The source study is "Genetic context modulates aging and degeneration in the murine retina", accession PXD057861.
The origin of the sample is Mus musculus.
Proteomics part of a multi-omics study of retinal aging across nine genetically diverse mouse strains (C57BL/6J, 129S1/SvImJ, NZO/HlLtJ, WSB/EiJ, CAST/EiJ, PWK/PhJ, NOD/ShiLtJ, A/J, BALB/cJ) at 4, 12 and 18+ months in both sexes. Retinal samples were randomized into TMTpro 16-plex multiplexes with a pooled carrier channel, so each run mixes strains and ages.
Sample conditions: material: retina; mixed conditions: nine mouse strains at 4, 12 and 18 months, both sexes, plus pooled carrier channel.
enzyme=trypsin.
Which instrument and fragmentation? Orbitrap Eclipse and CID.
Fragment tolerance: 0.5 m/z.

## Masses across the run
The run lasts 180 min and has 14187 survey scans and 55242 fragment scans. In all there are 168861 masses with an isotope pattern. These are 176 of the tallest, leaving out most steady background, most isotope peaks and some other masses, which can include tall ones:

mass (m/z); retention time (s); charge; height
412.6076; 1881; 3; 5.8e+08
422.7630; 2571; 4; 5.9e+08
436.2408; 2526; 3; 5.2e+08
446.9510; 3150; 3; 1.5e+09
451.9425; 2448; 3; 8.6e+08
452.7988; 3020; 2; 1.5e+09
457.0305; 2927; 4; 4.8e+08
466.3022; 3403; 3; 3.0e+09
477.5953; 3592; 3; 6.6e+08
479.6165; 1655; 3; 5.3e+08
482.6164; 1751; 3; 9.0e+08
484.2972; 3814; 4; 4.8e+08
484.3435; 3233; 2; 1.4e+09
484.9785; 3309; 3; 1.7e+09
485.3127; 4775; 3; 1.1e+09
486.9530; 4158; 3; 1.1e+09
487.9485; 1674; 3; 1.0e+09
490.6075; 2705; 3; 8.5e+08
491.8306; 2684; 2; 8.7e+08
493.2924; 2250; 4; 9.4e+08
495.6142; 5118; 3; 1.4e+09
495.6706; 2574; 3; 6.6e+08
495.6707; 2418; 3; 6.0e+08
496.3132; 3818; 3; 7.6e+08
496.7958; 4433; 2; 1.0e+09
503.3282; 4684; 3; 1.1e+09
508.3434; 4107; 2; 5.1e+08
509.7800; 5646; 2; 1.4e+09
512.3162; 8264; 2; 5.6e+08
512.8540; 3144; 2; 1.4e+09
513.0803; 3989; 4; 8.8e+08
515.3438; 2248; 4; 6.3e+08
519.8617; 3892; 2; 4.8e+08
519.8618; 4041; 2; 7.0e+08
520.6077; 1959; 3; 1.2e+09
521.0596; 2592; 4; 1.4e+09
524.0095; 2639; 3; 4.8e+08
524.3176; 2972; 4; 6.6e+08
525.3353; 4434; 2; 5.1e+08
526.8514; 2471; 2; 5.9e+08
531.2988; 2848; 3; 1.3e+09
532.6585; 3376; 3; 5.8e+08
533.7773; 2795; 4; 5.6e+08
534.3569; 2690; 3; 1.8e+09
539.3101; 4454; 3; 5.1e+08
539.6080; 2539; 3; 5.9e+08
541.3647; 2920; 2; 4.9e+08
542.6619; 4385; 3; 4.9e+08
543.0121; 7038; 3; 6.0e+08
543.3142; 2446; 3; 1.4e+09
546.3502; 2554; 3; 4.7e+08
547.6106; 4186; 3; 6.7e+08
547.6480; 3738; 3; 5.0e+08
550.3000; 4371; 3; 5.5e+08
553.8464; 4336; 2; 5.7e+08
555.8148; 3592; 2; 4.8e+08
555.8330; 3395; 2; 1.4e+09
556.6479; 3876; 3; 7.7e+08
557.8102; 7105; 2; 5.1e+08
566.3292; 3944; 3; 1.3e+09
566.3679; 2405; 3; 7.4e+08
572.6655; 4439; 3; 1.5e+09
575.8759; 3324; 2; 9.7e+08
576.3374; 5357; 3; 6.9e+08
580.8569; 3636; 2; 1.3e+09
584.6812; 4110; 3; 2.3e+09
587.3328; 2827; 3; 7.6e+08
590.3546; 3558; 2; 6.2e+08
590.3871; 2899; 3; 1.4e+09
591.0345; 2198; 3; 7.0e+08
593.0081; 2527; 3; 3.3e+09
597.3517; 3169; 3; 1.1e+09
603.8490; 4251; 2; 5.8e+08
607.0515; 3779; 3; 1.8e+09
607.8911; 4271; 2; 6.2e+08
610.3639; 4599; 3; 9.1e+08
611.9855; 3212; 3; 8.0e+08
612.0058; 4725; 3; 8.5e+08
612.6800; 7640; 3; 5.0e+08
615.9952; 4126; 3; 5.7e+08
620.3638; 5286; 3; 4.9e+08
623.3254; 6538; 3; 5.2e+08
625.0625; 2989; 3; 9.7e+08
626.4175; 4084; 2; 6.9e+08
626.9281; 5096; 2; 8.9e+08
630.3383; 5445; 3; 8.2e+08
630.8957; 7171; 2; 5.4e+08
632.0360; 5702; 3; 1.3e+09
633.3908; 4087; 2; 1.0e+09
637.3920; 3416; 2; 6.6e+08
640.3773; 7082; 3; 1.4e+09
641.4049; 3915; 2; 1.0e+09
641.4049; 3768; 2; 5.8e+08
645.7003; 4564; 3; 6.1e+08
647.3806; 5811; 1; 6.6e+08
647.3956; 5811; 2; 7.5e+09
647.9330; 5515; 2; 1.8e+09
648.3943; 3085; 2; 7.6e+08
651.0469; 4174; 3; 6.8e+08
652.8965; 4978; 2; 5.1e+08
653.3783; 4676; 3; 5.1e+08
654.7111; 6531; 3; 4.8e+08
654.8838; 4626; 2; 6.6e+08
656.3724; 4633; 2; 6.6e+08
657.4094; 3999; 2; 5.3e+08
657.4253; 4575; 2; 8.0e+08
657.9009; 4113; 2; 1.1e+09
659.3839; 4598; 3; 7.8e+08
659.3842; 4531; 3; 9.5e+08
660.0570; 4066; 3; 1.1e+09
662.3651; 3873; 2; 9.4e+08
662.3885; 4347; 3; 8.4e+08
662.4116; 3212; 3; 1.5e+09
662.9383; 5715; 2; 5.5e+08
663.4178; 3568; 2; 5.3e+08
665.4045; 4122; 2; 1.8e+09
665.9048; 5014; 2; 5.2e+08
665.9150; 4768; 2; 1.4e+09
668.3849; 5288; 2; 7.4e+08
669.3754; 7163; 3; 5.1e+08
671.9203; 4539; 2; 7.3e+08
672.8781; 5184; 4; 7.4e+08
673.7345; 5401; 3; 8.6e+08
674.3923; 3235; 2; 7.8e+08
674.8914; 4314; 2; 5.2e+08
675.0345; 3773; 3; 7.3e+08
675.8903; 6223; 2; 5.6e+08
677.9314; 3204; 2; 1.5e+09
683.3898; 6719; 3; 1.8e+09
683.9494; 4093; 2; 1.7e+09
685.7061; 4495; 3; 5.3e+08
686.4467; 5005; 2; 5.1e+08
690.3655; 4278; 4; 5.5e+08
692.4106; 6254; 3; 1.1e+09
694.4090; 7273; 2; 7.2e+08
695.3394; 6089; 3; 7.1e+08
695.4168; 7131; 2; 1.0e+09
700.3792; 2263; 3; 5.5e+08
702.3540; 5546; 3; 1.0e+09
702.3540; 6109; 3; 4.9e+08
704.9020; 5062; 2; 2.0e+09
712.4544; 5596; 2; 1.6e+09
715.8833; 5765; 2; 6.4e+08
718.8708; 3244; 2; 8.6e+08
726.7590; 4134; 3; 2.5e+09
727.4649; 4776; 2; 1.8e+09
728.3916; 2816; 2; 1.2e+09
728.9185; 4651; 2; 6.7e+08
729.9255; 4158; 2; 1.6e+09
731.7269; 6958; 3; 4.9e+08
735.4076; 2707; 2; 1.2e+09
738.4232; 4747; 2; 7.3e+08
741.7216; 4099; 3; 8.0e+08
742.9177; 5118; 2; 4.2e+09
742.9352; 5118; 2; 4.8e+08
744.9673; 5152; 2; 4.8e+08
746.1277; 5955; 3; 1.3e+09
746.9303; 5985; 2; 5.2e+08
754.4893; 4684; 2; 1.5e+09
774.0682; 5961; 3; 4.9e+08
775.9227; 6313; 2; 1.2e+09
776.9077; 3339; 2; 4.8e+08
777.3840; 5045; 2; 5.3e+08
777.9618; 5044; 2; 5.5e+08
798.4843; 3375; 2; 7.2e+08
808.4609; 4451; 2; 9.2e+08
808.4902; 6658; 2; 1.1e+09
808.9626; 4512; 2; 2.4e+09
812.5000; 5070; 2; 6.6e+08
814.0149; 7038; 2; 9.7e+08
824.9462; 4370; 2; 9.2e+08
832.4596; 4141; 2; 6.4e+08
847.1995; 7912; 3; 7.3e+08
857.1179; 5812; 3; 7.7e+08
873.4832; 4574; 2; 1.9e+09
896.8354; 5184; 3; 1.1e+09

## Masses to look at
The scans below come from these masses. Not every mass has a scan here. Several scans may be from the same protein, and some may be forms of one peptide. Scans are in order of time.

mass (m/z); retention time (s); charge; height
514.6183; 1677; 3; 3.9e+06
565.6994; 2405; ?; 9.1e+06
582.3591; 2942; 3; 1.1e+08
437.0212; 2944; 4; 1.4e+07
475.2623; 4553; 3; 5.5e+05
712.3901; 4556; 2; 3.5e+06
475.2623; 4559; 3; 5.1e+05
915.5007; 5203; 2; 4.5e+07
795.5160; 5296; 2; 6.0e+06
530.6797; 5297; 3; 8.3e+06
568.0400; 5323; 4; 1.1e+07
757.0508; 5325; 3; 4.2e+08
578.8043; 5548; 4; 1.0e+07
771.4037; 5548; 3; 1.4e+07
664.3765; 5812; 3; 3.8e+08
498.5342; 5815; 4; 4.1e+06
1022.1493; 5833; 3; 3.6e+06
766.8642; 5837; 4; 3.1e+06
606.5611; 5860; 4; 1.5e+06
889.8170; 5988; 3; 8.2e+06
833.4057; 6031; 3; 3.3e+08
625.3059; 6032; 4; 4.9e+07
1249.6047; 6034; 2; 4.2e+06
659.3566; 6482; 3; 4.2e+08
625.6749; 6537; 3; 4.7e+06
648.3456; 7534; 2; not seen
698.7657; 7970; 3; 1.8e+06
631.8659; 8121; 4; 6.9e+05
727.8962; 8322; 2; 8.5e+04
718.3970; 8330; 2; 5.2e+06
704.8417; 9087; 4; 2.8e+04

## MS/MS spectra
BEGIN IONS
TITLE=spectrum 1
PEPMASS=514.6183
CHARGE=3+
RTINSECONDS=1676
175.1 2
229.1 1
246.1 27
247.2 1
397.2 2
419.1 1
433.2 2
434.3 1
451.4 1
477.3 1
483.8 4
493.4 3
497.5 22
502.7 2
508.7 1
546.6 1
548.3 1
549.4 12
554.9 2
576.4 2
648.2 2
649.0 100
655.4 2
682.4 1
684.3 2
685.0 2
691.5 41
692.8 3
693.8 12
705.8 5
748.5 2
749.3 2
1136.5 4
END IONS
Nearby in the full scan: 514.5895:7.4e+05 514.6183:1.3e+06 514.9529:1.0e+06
Possible peptides:
  (tmtpro)-EDAEK(tmtpro)DAR, 95%
Protein: Guanine nucleotide-binding protein G(t) subunit alpha-1 (Gnat1, P20612)
Interpreted peaks: y2+ at 246.1; y4++ at 397.2; y6++ at 497.5; b2+ at 549.4; b6++ at 649.0; b7++ at 684.3

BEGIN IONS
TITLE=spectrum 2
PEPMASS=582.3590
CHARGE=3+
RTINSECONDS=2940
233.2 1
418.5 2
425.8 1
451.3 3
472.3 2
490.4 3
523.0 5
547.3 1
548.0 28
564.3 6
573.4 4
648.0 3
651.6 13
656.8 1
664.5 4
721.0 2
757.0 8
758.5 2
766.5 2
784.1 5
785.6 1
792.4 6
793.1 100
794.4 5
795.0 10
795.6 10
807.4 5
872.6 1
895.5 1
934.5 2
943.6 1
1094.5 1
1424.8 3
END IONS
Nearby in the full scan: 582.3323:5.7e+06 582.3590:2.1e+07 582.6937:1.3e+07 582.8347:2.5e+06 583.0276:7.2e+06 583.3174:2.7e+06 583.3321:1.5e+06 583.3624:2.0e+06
Possible peptides:
  (tmtpro)-LK(tmtpro)EDAEK(tmtpro), 95%
Protein: Guanine nucleotide-binding protein G(t) subunit alpha-1 (Gnat1, P20612)
Interpreted peaks: b1+ at 418.5; y1+ at 451.3; b3++ at 490.4; b4++ at 548.0; b6++ at 648.0; y3+ at 651.6; y6++ at 664.5; y4+ at 766.5; y5+ at 895.5

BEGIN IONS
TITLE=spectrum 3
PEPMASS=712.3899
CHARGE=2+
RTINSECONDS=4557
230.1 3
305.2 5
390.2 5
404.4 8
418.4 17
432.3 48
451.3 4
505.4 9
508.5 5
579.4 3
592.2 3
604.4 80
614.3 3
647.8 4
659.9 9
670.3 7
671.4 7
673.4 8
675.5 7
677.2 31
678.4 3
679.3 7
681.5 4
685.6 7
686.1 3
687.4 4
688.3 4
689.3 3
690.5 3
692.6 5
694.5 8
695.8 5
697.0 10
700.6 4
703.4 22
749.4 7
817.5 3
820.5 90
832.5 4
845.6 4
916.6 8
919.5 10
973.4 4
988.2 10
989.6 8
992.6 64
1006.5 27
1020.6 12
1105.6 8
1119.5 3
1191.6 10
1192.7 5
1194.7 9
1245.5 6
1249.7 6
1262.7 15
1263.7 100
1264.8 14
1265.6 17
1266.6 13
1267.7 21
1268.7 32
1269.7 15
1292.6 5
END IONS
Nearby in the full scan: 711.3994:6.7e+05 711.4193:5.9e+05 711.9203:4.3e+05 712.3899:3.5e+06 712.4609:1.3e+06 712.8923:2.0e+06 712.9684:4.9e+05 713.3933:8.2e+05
Possible peptides:
  (tmtpro)-LSSLDGDLSGR, 99%
Protein: Creatine kinase B-type (Ckb, Q04447)
Interpreted peaks: b1+ at 418.4; y4+ at 432.3; b2+ at 505.4; y6+ at 604.4; b4-H2O+ at 687.4; prec-H2O++ at 703.4; b5+ at 820.5; y8+ at 832.5; y9+ at 919.5; y10-NH3+ at 989.6; b7+ at 992.6; y10+ at 1006.5; b8+ at 1105.6; b9+ at 1192.7; b10+ at 1249.7

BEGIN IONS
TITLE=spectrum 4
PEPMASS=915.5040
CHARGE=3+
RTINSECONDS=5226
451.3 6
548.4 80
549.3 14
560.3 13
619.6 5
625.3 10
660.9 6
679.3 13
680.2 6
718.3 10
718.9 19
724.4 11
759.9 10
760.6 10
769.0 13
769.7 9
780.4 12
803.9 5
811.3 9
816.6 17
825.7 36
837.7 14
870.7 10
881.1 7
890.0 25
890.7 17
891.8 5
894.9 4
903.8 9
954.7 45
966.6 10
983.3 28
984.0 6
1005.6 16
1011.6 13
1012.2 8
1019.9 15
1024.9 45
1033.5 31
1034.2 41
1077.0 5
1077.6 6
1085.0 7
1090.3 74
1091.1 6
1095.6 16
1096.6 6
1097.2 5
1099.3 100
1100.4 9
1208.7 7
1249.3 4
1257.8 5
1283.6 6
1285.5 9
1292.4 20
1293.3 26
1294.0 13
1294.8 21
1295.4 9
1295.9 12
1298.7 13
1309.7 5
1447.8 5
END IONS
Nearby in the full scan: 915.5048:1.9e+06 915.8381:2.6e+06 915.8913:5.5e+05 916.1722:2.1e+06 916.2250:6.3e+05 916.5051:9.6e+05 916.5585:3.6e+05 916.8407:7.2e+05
Possible peptides:
  (tmtpro)-K(tmtpro)LMHMADTIEEGTMPK(tmtpro), 99%
Protein: Guanine nucleotide-binding protein G(t) subunit alpha-1 (Gnat1, P20612)
Interpreted peaks: y1+ at 451.3; y2+ at 548.4; y2+ iso1 at 549.3; b4++ at 560.3; b5++ at 625.3; b6++ at 660.9; y3+ at 679.3; y3+ iso1 at 680.2; b7++ at 718.3; b8++ at 769.0; y4+ at 780.4; b9-H2O++ at 816.6; b9++ at 825.7; y5+ at 837.7; b10-H2O++ at 881.1; b10++ at 890.0; b11++ at 954.7; y6+ at 966.6; b12++ at 983.3; b13++ at 1033.5; y7-H2O+ at 1077.6; b14-H2O++ at 1090.3; y7+ at 1095.6; y7+ iso1 at 1096.6; b14++ at 1099.3; y8+ at 1208.7; y9+ at 1309.7

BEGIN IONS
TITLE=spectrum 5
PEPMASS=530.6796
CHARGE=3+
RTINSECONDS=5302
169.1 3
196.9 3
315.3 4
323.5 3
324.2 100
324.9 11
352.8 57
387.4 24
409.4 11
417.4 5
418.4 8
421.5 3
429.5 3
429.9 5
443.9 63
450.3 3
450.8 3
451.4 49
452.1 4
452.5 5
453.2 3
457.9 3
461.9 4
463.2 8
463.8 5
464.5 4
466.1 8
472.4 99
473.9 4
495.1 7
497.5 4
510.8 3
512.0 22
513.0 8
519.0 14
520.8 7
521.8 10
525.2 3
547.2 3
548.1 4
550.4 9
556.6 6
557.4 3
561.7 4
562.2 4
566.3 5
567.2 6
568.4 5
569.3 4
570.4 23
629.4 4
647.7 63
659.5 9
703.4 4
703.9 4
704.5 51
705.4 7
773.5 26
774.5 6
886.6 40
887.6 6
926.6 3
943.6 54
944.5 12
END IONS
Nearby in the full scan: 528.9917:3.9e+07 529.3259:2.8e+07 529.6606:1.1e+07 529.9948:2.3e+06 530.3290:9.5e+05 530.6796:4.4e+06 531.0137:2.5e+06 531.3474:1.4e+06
Possible peptides:
  (tmtpro)-LIQNLGPVK(tmtpro), 99%
Protein: Inositol polyphosphate 1-phosphatase (Inpp1, P49442)
Interpreted peaks: y3++ at 324.2; y4++ at 352.8; b4++ at 387.4; y5++ at 409.4; b1+ at 418.4; b5++ at 443.9; y1+ at 451.4; b6++ at 472.4; b7-H2O++ at 512.0; y2+ at 550.4; b8++ at 570.4; y3-H2O+ at 629.4; y3+ at 647.7; b3+ at 659.5; y4+ at 704.5; y4+ iso1 at 705.4; b4+ at 773.5; b4+ iso1 at 774.5; b5+ at 886.6; b5+ iso1 at 887.6; b6+ at 943.6; b6+ iso1 at 944.5

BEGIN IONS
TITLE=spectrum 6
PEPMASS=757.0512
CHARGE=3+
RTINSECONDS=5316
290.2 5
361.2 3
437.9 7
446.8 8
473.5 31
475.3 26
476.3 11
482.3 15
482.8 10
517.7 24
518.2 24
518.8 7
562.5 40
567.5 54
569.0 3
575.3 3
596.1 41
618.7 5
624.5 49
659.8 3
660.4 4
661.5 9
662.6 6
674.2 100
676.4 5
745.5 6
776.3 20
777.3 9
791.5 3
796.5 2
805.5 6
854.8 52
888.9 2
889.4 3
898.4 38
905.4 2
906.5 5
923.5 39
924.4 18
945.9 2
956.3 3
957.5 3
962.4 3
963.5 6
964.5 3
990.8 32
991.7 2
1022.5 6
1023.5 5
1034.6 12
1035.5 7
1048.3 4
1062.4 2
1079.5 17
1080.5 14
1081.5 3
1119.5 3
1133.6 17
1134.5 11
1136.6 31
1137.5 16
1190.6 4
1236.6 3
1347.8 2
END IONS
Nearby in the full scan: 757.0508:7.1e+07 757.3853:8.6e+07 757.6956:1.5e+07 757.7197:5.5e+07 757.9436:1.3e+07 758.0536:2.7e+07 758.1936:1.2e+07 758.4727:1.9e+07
Possible peptides:
  (tmtpro)-GTGGVDTAAVGGVFDVSNADR, 99%
Protein: Creatine kinase B-type (Ckb, Q04447)
Interpreted peaks: y2+ at 290.2; y3+ at 361.2; y4+ at 475.3; y4+ iso1 at 476.3; b8++ at 482.3; y5+ at 562.5; b10++ at 567.5; y11++ at 569.0; b11++ at 596.1; y12++ at 618.7; b12++ at 624.5; y6+ at 661.5; b13++ at 674.2; b5+ at 676.4; y7+ at 776.3; y7+ iso1 at 777.3; b6+ at 791.5; b16++ at 854.8; b17++ at 898.4; y8-H2O+ at 905.4; y8-NH3+ at 906.5; y8+ at 923.5; y8+ iso1 at 924.4; b8+ at 963.5; b8+ iso1 at 964.5; b19++ at 990.8; y9+ at 1022.5; b9+ at 1034.6; b9+ iso1 at 1035.5; b20++ at 1048.3; y10+ at 1079.5; y10+ iso1 at 1080.5; b10+ at 1133.6; b10+ iso1 at 1134.5; y11+ at 1136.6; y11+ iso1 at 1137.5; b11+ at 1190.6

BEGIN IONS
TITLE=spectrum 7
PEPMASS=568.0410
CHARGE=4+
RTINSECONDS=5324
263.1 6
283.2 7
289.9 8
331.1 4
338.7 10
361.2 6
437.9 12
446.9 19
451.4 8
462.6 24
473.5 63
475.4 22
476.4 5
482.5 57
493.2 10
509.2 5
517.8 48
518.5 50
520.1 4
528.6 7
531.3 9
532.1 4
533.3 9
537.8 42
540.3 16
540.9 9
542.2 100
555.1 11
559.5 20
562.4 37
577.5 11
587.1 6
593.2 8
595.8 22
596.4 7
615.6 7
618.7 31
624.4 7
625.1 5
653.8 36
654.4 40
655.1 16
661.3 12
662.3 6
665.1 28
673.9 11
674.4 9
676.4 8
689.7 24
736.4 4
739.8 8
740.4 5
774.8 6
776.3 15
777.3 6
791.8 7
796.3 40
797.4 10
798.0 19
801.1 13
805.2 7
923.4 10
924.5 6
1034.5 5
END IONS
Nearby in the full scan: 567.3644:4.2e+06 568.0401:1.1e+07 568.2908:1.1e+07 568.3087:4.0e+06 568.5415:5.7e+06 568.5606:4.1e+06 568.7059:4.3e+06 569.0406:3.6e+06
The same neutral mass as scan 6, at another charge and at about the same time. The peaks in common include that scan's b13++, y3+, y4+, y5+, y6+, y7+, y8+ and y12++.
Possible peptides:
  (tmtpro)-GTGGVDTAAVGGVFDVSNADR, 99%
Protein: Creatine kinase B-type (Ckb, Q04447)
Interpreted peaks: y3+ at 361.2; y8++ at 462.6; y4+ at 475.4; y4+ iso1 at 476.4; b8++ at 482.5; y10++ at 540.3; y5+ at 562.4; b4+ at 577.5; b11++ at 595.8; b12-H2O++ at 615.6; y12++ at 618.7; b12++ at 624.4; y13++ at 653.8; y6+ at 661.3; y6+ iso1 at 662.3; b13-H2O++ at 665.1; b13++ at 673.9; b5+ at 676.4; y14++ at 689.7; y15++ at 739.8; y7+ at 776.3; y7+ iso1 at 777.3; b15++ at 805.2; y8+ at 923.4; y8+ iso1 at 924.5; b9+ at 1034.5

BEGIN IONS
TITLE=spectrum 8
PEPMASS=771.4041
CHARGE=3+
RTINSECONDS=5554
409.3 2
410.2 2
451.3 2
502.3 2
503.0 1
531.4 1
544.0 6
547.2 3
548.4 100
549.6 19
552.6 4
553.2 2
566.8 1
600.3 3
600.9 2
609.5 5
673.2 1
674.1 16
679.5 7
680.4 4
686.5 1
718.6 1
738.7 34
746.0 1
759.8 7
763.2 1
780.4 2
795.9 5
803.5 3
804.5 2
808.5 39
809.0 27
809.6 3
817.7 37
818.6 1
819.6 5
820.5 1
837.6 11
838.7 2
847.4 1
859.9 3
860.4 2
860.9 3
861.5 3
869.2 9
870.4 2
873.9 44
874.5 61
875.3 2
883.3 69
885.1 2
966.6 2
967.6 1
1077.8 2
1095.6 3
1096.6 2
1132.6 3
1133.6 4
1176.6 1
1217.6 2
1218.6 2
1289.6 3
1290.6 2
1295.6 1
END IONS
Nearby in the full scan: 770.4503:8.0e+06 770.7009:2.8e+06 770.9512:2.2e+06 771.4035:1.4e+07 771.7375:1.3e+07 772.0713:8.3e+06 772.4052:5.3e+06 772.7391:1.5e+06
Relative to scan 4, the neutral mass is about 432.30 Da lighter. Shared peaks include that scan's y2+, y3+, y5+, y6+ and y7+. Shifted by that mass, divided by the ion's charge: scan 4's b7++ to 502.3 (b6++ here), b9++ to 609.5 (b8++ here), b10++ to 674.1 (b9++ here), b11++ to 738.7 (b10++ here), b13++ to 817.7 (b12++ here).
Possible peptides:
  (tmtpro)-LMHMADTIEEGTMPK(tmtpro), 99%
Protein: Guanine nucleotide-binding protein G(t) subunit alpha-1 (Gnat1, P20612)
Interpreted peaks: b6++ at 502.3; b7-H2O++ at 544.0; y2+ at 548.4; y2+ iso1 at 549.6; b8++ at 609.5; b9++ at 674.1; y3+ at 679.5; b10++ at 738.7; b12-H2O++ at 808.5; b12++ at 817.7; y5-H2O+ at 819.6; y5-H2O+ iso1 at 820.5; y5+ at 837.6; y5+ iso1 at 838.7; b13++ at 883.3; y6+ at 966.6; y6+ iso1 at 967.6; y7+ at 1095.6; y7+ iso1 at 1096.6; b8+ at 1217.6; b8+ iso1 at 1218.6

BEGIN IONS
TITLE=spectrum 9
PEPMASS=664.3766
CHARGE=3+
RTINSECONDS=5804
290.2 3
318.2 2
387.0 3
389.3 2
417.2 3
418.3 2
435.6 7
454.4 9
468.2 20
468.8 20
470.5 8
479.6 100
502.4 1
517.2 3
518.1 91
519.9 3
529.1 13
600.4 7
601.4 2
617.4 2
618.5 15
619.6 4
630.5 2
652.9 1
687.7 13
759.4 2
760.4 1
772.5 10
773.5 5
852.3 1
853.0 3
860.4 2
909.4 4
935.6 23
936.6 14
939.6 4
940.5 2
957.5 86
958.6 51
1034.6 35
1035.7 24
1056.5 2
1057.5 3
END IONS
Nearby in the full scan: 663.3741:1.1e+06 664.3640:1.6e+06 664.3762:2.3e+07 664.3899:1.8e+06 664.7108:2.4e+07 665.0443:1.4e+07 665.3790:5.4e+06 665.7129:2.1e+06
Possible peptides:
  (tmtpro)-LVTPGYVPTEQDVLR, 99%
Protein: Guanine nucleotide-binding protein G(t) subunit alpha-1 (Gnat1, P20612)
Interpreted peaks: b6++ at 468.8; y8++ at 479.6; b7++ at 518.1; y9-H2O++ at 519.9; y9++ at 529.1; b3-H2O+ at 600.4; b3-H2O+ iso1 at 601.4; b3+ at 618.5; b3+ iso1 at 619.6; y12++ at 687.7; y6+ at 759.4; y6+ iso1 at 760.4; b5+ at 772.5; b5+ iso1 at 773.5; y7+ at 860.4; b6+ at 935.6; b6+ iso1 at 936.6; y8-H2O+ at 939.6; y8+ at 957.5; y8+ iso1 at 958.6; b7+ at 1034.6; b7+ iso1 at 1035.7; y9+ at 1056.5

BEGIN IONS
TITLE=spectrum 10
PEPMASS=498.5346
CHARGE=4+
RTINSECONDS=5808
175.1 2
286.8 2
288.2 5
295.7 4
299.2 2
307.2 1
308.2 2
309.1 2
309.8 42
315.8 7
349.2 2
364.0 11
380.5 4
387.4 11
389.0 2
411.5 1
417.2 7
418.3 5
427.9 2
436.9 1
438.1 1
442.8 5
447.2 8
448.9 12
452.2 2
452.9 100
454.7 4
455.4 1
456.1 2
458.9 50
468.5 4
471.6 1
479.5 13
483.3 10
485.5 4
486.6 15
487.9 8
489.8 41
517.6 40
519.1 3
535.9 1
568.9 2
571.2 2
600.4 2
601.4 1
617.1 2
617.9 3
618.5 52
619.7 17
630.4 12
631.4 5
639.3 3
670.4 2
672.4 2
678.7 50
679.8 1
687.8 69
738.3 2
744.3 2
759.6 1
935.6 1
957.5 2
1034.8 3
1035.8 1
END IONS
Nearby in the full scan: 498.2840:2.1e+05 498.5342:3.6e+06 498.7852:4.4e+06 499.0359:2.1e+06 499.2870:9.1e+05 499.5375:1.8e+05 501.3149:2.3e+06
The same neutral mass as scan 9, at another charge and at about the same time. Recurring here: scan 9's b3+, b7+, y8+, y8++ and y12++.
Possible peptides:
  (tmtpro)-LVTPGYVPTEQDVLR, 99%
Protein: Guanine nucleotide-binding protein G(t) subunit alpha-1 (Gnat1, P20612)
Interpreted peaks: y1+ at 175.1; y2+ at 288.2; b3++ at 309.8; y5++ at 315.8; y3+ at 387.4; y8++ at 479.5; b7++ or b2+ at 517.6; b3+ at 618.5; b3+ iso1 at 619.7; y5+ at 630.4; y5+ iso1 at 631.4; y12++ at 687.8; y8+ at 957.5; b7+ at 1034.8; b7+ iso1 at 1035.8

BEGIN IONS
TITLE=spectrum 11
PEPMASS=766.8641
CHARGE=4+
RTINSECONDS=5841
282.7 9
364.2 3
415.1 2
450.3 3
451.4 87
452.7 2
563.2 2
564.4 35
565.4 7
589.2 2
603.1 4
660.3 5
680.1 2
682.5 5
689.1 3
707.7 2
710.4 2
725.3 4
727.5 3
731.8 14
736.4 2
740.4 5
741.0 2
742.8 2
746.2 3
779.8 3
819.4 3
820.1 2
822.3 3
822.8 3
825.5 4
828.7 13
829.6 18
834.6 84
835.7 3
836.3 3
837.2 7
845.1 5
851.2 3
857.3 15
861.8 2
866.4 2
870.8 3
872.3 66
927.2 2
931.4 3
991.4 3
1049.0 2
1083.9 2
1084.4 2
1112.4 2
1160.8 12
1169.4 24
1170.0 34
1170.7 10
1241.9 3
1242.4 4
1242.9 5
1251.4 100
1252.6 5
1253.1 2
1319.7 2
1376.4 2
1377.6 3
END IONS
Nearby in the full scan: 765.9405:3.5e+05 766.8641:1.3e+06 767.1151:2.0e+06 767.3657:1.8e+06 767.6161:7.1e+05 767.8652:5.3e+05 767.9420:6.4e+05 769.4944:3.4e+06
Possible peptides:
  AHLSIC(cam)FPDYDGPNTYEDAGNYIK(tmtpro), 99%
Protein: Guanine nucleotide-binding protein G(t) subunit alpha-1 (Gnat1, P20612)
Interpreted peaks: y2++ at 282.7; y1+ at 451.4; y2+ at 564.4; y2+ iso1 at 565.4; b10++ at 603.1; b6+ at 682.5; y3+ at 727.5; b7+ at 829.6; b21-H2O++ at 1160.8; b21++ at 1169.4; b22++ at 1251.4; b11+ at 1319.7

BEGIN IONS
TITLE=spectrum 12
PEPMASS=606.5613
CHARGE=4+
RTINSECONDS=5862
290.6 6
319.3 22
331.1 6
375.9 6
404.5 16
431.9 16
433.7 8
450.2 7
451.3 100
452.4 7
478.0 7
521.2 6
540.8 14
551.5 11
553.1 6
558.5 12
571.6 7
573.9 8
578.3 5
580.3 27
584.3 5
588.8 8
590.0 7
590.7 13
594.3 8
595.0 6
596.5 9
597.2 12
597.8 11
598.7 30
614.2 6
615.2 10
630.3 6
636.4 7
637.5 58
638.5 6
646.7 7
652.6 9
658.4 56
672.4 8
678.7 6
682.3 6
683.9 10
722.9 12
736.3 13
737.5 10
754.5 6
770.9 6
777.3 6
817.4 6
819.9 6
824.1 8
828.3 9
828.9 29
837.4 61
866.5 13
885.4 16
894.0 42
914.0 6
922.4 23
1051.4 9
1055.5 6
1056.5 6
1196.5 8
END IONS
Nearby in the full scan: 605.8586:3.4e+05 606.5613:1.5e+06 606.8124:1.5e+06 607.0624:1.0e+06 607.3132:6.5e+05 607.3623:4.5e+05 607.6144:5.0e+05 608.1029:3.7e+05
Possible peptides:
  (tmtpro)-VFGEESNEFTNDLGEK(tmtpro), 99%
Protein: Inositol polyphosphate 1-phosphatase (Inpp1, P49442)
Interpreted peaks: y3++ at 319.3; y4++ at 375.9; b1+ at 404.5; y1+ at 451.3; y1+ iso1 at 452.4; y7++ at 540.8; b2+ at 551.5; y2+ at 580.3; b8++ at 598.7; y3+ at 637.5; y3+ iso1 at 638.5; b9++ at 672.4; b10++ at 722.9; y10++ at 736.3; b12++ at 837.4; b5+ at 866.5; b13++ at 894.0; b14++ at 922.4; b8+ at 1196.5

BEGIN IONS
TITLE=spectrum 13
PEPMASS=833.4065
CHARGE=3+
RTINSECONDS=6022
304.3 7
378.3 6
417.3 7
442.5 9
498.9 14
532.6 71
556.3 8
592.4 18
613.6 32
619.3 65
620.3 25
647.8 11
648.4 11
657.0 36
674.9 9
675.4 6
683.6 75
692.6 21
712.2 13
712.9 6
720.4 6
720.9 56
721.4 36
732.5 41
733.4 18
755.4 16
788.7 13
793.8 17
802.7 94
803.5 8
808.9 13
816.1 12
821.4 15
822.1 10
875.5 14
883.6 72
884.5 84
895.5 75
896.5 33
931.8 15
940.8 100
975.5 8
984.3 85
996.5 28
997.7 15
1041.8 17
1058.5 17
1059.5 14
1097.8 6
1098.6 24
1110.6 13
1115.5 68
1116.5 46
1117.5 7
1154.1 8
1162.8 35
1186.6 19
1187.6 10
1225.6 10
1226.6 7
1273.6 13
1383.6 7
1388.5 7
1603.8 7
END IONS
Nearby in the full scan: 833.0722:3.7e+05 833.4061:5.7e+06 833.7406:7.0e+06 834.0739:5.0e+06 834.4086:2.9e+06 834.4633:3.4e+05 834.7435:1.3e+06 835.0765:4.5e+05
Possible peptides:
  (tmtpro)-ASEYQLNDSAGYYLSDLER, 99%
Protein: Guanine nucleotide-binding protein G(t) subunit alpha-1 (Gnat1, P20612)
Interpreted peaks: y2+ at 304.3; b4++ at 378.3; y3+ at 417.3; b5++ at 442.5; b6++ at 498.9; b3+ at 592.4; b8++ at 613.6; y5+ at 619.3; y5+ iso1 at 620.3; b9-H2O++ at 647.8; b9++ at 657.0; b10-H2O++ at 683.6; b10++ at 692.6; b11++ at 720.9; y6+ at 732.5; y6+ iso1 at 733.4; b4+ at 755.4; b12++ at 802.7; b5+ or b13++ at 883.6; y7+ at 895.5; y7+ iso1 at 896.5; b14-H2O++ at 931.8; b14++ at 940.8; b15++ at 984.3; b6+ at 996.5; b16++ at 1041.8; y8+ at 1058.5; y8+ iso1 at 1059.5; b7+ at 1110.6; y9+ at 1115.5; y9+ iso1 at 1116.5; b18++ at 1162.8; y10+ at 1186.6; y10+ iso1 at 1187.6; b8+ at 1225.6; b8+ iso1 at 1226.6; y11+ at 1273.6; b10+ at 1383.6; b12+ at 1603.8

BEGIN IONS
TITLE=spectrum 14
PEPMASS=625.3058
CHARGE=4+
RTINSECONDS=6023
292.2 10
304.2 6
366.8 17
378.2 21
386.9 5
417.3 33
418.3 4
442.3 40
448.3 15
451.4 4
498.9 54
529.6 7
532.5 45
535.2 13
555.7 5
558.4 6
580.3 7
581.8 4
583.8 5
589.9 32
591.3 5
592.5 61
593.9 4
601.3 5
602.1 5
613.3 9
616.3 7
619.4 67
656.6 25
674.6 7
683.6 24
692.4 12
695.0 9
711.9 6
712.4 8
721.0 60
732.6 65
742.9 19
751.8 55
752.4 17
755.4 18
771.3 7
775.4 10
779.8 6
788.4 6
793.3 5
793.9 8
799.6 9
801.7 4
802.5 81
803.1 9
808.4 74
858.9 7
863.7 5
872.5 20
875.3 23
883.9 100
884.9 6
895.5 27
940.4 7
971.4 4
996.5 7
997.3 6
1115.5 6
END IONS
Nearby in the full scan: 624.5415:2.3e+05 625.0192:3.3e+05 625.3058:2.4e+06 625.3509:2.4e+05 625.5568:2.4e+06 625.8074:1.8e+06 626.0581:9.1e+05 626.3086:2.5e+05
Same neutral mass as scan 13, in a different charge state and at about the same time. Recurring here: scan 13's b11++, b12++, y2+, y3+, y5+, y6+, y7+ and y9+.
Possible peptides:
  (tmtpro)-ASEYQLNDSAGYYLSDLER, 99%
Protein: Guanine nucleotide-binding protein G(t) subunit alpha-1 (Gnat1, P20612)
Interpreted peaks: y2+ at 304.2; y6++ at 366.8; y3+ at 417.3; y3+ iso1 at 418.3; y7++ at 448.3; y4+ at 532.5; y9++ at 558.4; b3+ at 592.5; y10++ at 593.9; y5+ at 619.4; b10-H2O++ at 683.6; b10++ at 692.4; y12++ at 695.0; b11++ at 721.0; y6+ at 732.6; y13-H2O++ at 742.9; y13++ at 751.8; b4+ at 755.4; y14-H2O++ at 799.6; b12++ at 802.5; y14++ at 808.4; y15++ at 872.5; b13++ at 883.9; y7+ at 895.5; b6+ at 996.5; y9+ at 1115.5

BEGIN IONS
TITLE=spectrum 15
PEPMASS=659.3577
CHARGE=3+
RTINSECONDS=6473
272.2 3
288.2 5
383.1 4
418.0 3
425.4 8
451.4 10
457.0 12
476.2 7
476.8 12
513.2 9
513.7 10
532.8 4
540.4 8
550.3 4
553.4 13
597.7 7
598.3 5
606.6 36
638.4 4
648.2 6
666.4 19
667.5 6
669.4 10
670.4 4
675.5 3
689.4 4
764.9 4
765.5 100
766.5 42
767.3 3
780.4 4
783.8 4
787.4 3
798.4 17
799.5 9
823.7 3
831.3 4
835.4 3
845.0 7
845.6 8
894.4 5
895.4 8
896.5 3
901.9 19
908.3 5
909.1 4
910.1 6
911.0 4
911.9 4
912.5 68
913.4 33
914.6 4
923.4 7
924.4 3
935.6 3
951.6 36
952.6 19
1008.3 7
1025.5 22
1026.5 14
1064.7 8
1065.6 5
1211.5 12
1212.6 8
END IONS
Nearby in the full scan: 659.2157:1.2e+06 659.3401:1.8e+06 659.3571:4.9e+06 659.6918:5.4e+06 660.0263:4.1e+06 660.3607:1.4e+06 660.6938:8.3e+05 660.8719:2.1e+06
Possible peptides:
  (tmtpro)-TFLVWINEEDHLR, 99%
Protein: Creatine kinase B-type (Ckb, Q04447)
Interpreted peaks: y2+ at 288.2; y3+ at 425.4; y7++ at 457.0; y8++ at 513.7; b6++ at 532.8; y4+ at 540.4; b2+ at 553.4; y9++ at 606.6; a3+ at 638.4; b3+ at 666.4; b3+ iso1 at 667.5; y5+ at 669.4; y5+ iso1 at 670.4; b4+ at 765.5; b4+ iso1 at 766.5; y6-H2O+ at 780.4; y6+ at 798.4; y6+ iso1 at 799.5; b11++ at 845.0; y7-H2O+ at 894.4; y7-NH3+ at 895.4; y7-NH3+ iso1 at 896.5; b12++ at 901.9; y7+ at 912.5; y7+ iso1 at 913.4; b5+ at 951.6; b5+ iso1 at 952.6; y8+ at 1025.5; y8+ iso1 at 1026.5; b6+ at 1064.7; b6+ iso1 at 1065.6; y9+ at 1211.5; y9+ iso1 at 1212.6

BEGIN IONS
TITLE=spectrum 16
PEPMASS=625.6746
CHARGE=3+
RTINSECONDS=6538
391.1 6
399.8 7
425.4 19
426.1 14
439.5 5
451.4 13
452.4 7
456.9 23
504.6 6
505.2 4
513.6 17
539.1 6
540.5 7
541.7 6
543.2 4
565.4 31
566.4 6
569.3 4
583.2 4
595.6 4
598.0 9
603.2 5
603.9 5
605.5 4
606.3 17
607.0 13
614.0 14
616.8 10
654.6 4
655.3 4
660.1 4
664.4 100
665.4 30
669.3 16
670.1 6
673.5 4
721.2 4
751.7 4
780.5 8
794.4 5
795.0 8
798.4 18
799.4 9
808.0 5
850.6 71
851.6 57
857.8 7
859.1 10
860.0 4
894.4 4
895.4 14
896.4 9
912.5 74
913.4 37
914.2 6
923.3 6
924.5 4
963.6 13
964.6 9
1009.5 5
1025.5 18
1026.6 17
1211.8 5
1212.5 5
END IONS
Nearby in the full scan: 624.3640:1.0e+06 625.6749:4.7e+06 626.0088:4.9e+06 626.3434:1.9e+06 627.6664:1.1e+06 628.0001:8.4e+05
Against scan 15, the neutral mass is about 101.05 Da lighter. The peaks in common include that scan's y3+, y5+, y6+, y7+, y7++, y8+, y8++ and y9++. Shifted by that mass, divided by the ion's charge: that scan's b3+ to 565.4 (b2+ here), b4+ to 664.4 (b3+ here), b5+ to 850.6 (b4+ here), b6+ to 963.6 (b5+ here), b11++ to 794.4 (b10++ here).
Possible peptides:
  (tmtpro)-FLVWINEEDHLR, 99%
Protein: Creatine kinase B-type (Ckb, Q04447)
Interpreted peaks: y6++ at 399.8; y3+ at 425.4; y7++ at 456.9; y8++ at 513.6; b2+ at 565.4; b2+ iso1 at 566.4; b7++ at 603.9; y9++ at 606.3; b3+ at 664.4; b3+ iso1 at 665.4; y5+ at 669.3; b10++ at 794.4; y6+ at 798.4; y6+ iso1 at 799.4; b4+ at 850.6; y7-H2O+ at 894.4; y7-NH3+ at 895.4; y7-NH3+ iso1 at 896.4; y7+ at 912.5; y7+ iso1 at 913.4; b5+ at 963.6; b5+ iso1 at 964.6; y8+ at 1025.5

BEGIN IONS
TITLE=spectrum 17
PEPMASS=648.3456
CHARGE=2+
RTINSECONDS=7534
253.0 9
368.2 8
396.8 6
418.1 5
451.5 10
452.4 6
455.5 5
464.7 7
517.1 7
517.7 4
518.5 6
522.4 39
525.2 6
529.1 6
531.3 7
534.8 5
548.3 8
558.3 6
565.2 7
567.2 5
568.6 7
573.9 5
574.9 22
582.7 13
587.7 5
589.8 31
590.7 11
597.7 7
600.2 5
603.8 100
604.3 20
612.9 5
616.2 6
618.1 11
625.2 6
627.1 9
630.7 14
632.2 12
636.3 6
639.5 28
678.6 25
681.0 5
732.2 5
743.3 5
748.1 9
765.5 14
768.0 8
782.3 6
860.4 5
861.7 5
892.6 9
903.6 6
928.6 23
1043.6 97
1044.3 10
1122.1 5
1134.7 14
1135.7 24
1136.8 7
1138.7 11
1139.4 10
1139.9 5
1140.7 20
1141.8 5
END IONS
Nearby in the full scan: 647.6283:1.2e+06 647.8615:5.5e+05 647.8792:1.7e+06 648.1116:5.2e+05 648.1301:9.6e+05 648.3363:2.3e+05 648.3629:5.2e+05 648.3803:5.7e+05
Possible peptides:
  (tmtpro)-LFLSYDYA, 99%
Protein: Prenylcysteine oxidase 1 (Pcyox1, Q9CQF9)
Interpreted peaks: y2+ at 253.0; y3+ at 368.2; y4+ at 531.3; y5-H2O+ at 600.2; y5+ at 618.1; prec-H2O++ at 639.5; b3+ at 678.6; b4+ at 765.5; y7-H2O+ at 860.4; b5+ at 928.6; b6+ at 1043.6

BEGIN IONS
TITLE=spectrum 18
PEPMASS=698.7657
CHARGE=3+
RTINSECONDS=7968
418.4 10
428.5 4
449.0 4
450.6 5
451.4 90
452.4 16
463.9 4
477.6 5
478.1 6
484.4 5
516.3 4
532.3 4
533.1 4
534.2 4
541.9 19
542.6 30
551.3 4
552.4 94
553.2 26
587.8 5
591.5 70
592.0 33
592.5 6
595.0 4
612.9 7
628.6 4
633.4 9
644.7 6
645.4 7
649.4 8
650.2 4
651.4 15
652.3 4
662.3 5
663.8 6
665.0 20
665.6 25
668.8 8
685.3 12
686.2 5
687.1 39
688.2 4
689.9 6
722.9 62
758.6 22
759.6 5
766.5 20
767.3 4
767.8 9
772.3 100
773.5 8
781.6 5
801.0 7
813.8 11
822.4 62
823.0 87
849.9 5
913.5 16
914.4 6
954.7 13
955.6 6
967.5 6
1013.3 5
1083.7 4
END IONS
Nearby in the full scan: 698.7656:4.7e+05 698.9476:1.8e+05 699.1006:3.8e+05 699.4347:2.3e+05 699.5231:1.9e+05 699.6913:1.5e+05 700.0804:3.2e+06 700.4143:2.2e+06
Possible peptides:
  (tmtpro)-ILLNPVQVFDVTK(tmtpro), 99%
Protein: Diacylglycerol kinase epsilon (Dgke, Q9R1C6)
Interpreted peaks: b1+ at 418.4; y1+ at 451.4; y1+ iso1 at 452.4; b7++ at 541.9; y2+ at 552.4; y2+ iso1 at 553.2; b8++ at 591.5; y3-H2O+ at 633.4; y3+ at 651.4; y3+ iso1 at 652.3; b9++ at 665.0; b10++ at 722.9; b4+ at 758.6; b4+ iso1 at 759.6; y4+ at 766.5; y4+ iso1 at 767.3; b11++ at 772.3; b12-H2O++ at 813.8; b12++ at 822.4; y5+ at 913.5; y5+ iso1 at 914.4; b6+ at 954.7; b6+ iso1 at 955.6

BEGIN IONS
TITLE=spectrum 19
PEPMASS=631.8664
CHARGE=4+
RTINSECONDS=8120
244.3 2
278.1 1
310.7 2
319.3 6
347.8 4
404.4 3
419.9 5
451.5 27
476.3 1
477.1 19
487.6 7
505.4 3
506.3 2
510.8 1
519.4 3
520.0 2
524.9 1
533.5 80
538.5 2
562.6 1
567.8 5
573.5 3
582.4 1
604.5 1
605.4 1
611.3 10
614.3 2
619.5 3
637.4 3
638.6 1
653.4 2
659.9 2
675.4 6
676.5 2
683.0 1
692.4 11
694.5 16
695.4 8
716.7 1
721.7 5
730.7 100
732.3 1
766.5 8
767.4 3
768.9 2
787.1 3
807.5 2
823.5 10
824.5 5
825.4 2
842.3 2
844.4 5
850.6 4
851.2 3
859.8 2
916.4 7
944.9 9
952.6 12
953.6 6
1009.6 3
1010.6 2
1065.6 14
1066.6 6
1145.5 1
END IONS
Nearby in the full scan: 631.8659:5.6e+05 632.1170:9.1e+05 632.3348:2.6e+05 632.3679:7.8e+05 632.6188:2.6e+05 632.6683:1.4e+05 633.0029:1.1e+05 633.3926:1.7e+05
Possible peptides:
  (tmtpro)-LQEYNIPGVIQSAIGWK(tmtpro), 99%
Protein: Phosphatidate cytidylyltransferase 2 (Cds2, Q99L43)
Interpreted peaks: y2++ at 319.3; y3++ at 347.8; y4++ at 404.4; y1+ at 451.5; b5++ at 477.1; b6++ at 533.5; y2+ at 637.4; y2+ iso1 at 638.6; y9++ at 653.4; b3+ at 675.4; y3+ at 694.5; y3+ iso1 at 695.4; y11++ at 730.7; y12++ at 787.1; b13-H2O++ at 850.6; b15++ at 944.9; b5+ at 952.6; b5+ iso1 at 953.6; b6+ at 1065.6; b6+ iso1 at 1066.6

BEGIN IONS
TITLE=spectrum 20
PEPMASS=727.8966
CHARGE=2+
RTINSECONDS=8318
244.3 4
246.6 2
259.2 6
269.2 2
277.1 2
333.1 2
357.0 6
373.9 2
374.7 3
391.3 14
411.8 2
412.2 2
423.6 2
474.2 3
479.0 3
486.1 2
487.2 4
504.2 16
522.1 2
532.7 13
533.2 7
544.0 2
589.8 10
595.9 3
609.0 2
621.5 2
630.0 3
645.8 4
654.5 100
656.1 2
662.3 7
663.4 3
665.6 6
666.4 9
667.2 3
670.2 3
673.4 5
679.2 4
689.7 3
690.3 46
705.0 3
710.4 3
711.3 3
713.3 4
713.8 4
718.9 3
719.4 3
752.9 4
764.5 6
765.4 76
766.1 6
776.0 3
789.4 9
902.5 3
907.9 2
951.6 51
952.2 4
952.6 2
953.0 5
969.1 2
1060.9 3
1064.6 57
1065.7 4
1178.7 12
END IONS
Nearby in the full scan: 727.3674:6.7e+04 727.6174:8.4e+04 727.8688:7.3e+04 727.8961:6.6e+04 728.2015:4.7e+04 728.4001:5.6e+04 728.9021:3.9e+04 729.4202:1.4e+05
Compared with scan 15, this peptide measures about 521.27 Da lighter. Shared peaks include scan 15's b3+, b4+, b5+ and b6+. Shifted by that mass: scan 15's y6+ to 277.1 (y2+ here), y7+ to 391.3 (y3+ here), y8+ to 504.2 (y4+ here), y9+ to 690.3 (y5+ here).
Possible peptides:
  (tmtpro)-TFLVWINEE, 99%
Protein: Creatine kinase B-type (Ckb, Q04447)
Interpreted peaks: y2+ at 277.1; y3+ at 391.3; y4-NH3+ at 487.2; y4+ at 504.2; b3+ at 666.4; y5+ at 690.3; prec-H2O++ at 718.9; b4+ at 765.4; y6+ at 789.4; y7+ at 902.5; b5+ at 951.6; b6+ at 1064.6; b6+ iso1 at 1065.7; b7+ at 1178.7

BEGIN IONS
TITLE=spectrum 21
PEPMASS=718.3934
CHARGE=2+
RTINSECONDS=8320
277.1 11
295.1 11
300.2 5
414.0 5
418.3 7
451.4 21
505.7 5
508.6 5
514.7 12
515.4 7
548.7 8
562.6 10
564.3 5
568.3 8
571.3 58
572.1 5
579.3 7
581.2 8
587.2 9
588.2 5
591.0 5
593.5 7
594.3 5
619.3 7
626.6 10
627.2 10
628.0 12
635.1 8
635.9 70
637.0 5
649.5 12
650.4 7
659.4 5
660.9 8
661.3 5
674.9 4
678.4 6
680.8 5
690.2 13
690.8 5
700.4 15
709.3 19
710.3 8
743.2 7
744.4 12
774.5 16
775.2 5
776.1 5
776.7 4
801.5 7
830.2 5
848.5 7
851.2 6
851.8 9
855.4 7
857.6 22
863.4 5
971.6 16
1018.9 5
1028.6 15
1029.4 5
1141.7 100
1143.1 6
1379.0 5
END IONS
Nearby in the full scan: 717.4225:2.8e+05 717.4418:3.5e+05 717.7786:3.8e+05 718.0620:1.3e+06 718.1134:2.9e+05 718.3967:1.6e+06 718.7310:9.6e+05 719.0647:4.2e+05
Possible peptides:
  (tmtpro)-LYYLNGIEF, 99%
Protein: Prenylcysteine oxidase 1 (Pcyox1, Q9CQF9)
Interpreted peaks: y2-H2O+ at 277.1; y2+ at 295.1; b1+ at 418.3; y5+ at 579.3; b2+ at 581.2; prec-H2O++ at 709.3; b3+ at 744.4; y7+ at 855.4; b4+ at 857.6; b5+ at 971.6; b6+ at 1028.6; b7+ at 1141.7

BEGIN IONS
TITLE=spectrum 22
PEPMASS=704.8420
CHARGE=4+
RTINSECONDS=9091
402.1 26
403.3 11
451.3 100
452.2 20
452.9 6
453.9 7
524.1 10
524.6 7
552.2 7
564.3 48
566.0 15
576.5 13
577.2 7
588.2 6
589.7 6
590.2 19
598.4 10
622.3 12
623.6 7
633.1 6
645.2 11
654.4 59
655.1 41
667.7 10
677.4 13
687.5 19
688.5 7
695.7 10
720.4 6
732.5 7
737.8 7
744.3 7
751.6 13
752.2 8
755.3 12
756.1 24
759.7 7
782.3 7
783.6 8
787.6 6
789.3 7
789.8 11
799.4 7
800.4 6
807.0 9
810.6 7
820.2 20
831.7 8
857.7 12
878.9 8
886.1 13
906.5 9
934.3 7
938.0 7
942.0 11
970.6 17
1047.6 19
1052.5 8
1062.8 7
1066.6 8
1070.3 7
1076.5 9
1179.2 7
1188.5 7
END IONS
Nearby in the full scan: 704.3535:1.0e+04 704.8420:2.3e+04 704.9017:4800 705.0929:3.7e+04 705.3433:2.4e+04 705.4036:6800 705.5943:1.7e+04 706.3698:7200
Possible peptides:
  (ac)-SSNAGEWC(cam)LMESDPGVFTELIK(tmtpro), 99%
Protein: Ubiquitin carboxyl-terminal hydrolase isozyme L5 (Uchl5, Q9WUP7)
Interpreted peaks: b4+ at 402.1; y1+ at 451.3; y1+ iso1 at 452.2; y2+ at 564.3; b6+ at 588.2; b11-H2O++ at 645.2; b11++ at 654.4; y3+ at 677.4; b13++ or y11++ at 755.3; y12++ at 820.2; b8+ at 934.3; y14++ at 942.0; b19++ at 1070.3

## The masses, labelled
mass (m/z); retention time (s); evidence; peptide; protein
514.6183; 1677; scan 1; (tmtpro)-EDAEK(tmtpro)DAR; Gnat1
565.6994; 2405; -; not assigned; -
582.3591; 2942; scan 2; (tmtpro)-LK(tmtpro)EDAEK(tmtpro); Gnat1
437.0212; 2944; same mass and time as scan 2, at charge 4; (tmtpro)-LK(tmtpro)EDAEK(tmtpro); Gnat1
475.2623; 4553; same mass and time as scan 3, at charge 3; (tmtpro)-LSSLDGDLSGR; Ckb
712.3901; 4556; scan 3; (tmtpro)-LSSLDGDLSGR; Ckb
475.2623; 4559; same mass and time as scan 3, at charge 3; (tmtpro)-LSSLDGDLSGR; Ckb
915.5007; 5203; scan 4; (tmtpro)-K(tmtpro)LMHMADTIEEGTMPK(tmtpro); Gnat1
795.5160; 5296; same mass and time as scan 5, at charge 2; (tmtpro)-LIQNLGPVK(tmtpro); Inpp1
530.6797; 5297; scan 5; (tmtpro)-LIQNLGPVK(tmtpro); Inpp1
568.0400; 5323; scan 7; (tmtpro)-GTGGVDTAAVGGVFDVSNADR; Ckb
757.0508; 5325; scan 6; (tmtpro)-GTGGVDTAAVGGVFDVSNADR; Ckb
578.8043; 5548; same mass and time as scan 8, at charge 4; (tmtpro)-LMHMADTIEEGTMPK(tmtpro); Gnat1
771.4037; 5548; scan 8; (tmtpro)-LMHMADTIEEGTMPK(tmtpro); Gnat1
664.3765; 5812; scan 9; (tmtpro)-LVTPGYVPTEQDVLR; Gnat1
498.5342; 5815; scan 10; (tmtpro)-LVTPGYVPTEQDVLR; Gnat1
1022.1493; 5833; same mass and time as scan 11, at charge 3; AHLSIC(cam)FPDYDGPNTYEDAGNYIK(tmtpro); Gnat1
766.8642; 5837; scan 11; AHLSIC(cam)FPDYDGPNTYEDAGNYIK(tmtpro); Gnat1
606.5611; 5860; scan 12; (tmtpro)-VFGEESNEFTNDLGEK(tmtpro); Inpp1
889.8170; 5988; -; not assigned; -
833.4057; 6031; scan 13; (tmtpro)-ASEYQLNDSAGYYLSDLER; Gnat1
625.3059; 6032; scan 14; (tmtpro)-ASEYQLNDSAGYYLSDLER; Gnat1
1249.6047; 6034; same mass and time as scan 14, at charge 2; (tmtpro)-ASEYQLNDSAGYYLSDLER; Gnat1
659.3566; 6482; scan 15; (tmtpro)-TFLVWINEEDHLR; Ckb
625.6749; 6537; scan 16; (tmtpro)-FLVWINEEDHLR; Ckb
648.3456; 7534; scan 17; (tmtpro)-LFLSYDYA; Pcyox1
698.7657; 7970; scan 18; (tmtpro)-ILLNPVQVFDVTK(tmtpro); Dgke
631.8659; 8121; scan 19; (tmtpro)-LQEYNIPGVIQSAIGWK(tmtpro); Cds2
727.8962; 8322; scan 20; (tmtpro)-TFLVWINEE; Ckb
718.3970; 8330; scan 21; (tmtpro)-LYYLNGIEF; Pcyox1
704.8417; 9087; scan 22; (ac)-SSNAGEWC(cam)LMESDPGVFTELIK(tmtpro); Uchl5

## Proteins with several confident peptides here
- Scans 1, 2, 4, 8, 9, 10, 11, 13 and 14: 7 peptides of Guanine nucleotide-binding protein G(t) subunit alpha-1 (Gnat1, P20612). These scans cover residues 19-28, 102-117, 139-172 and 277-300 of its 350 residues.
- Scans 3, 6, 7, 15, 16 and 20: 5 peptides of Creatine kinase B-type (Ckb, Q04447). These scans cover residues 162-172, 224-236 and 321-341 of its 381 residues.
- Scans 5 and 12: 2 peptides of Inositol polyphosphate 1-phosphatase (Inpp1, P49442). These scans cover residues 76-91 and 385-393 of its 396 residues.
- Scans 17 and 21: 2 peptides of Prenylcysteine oxidase 1 (Pcyox1, Q9CQF9). These scans cover residues 421-428 and 454-462 of its 505 residues.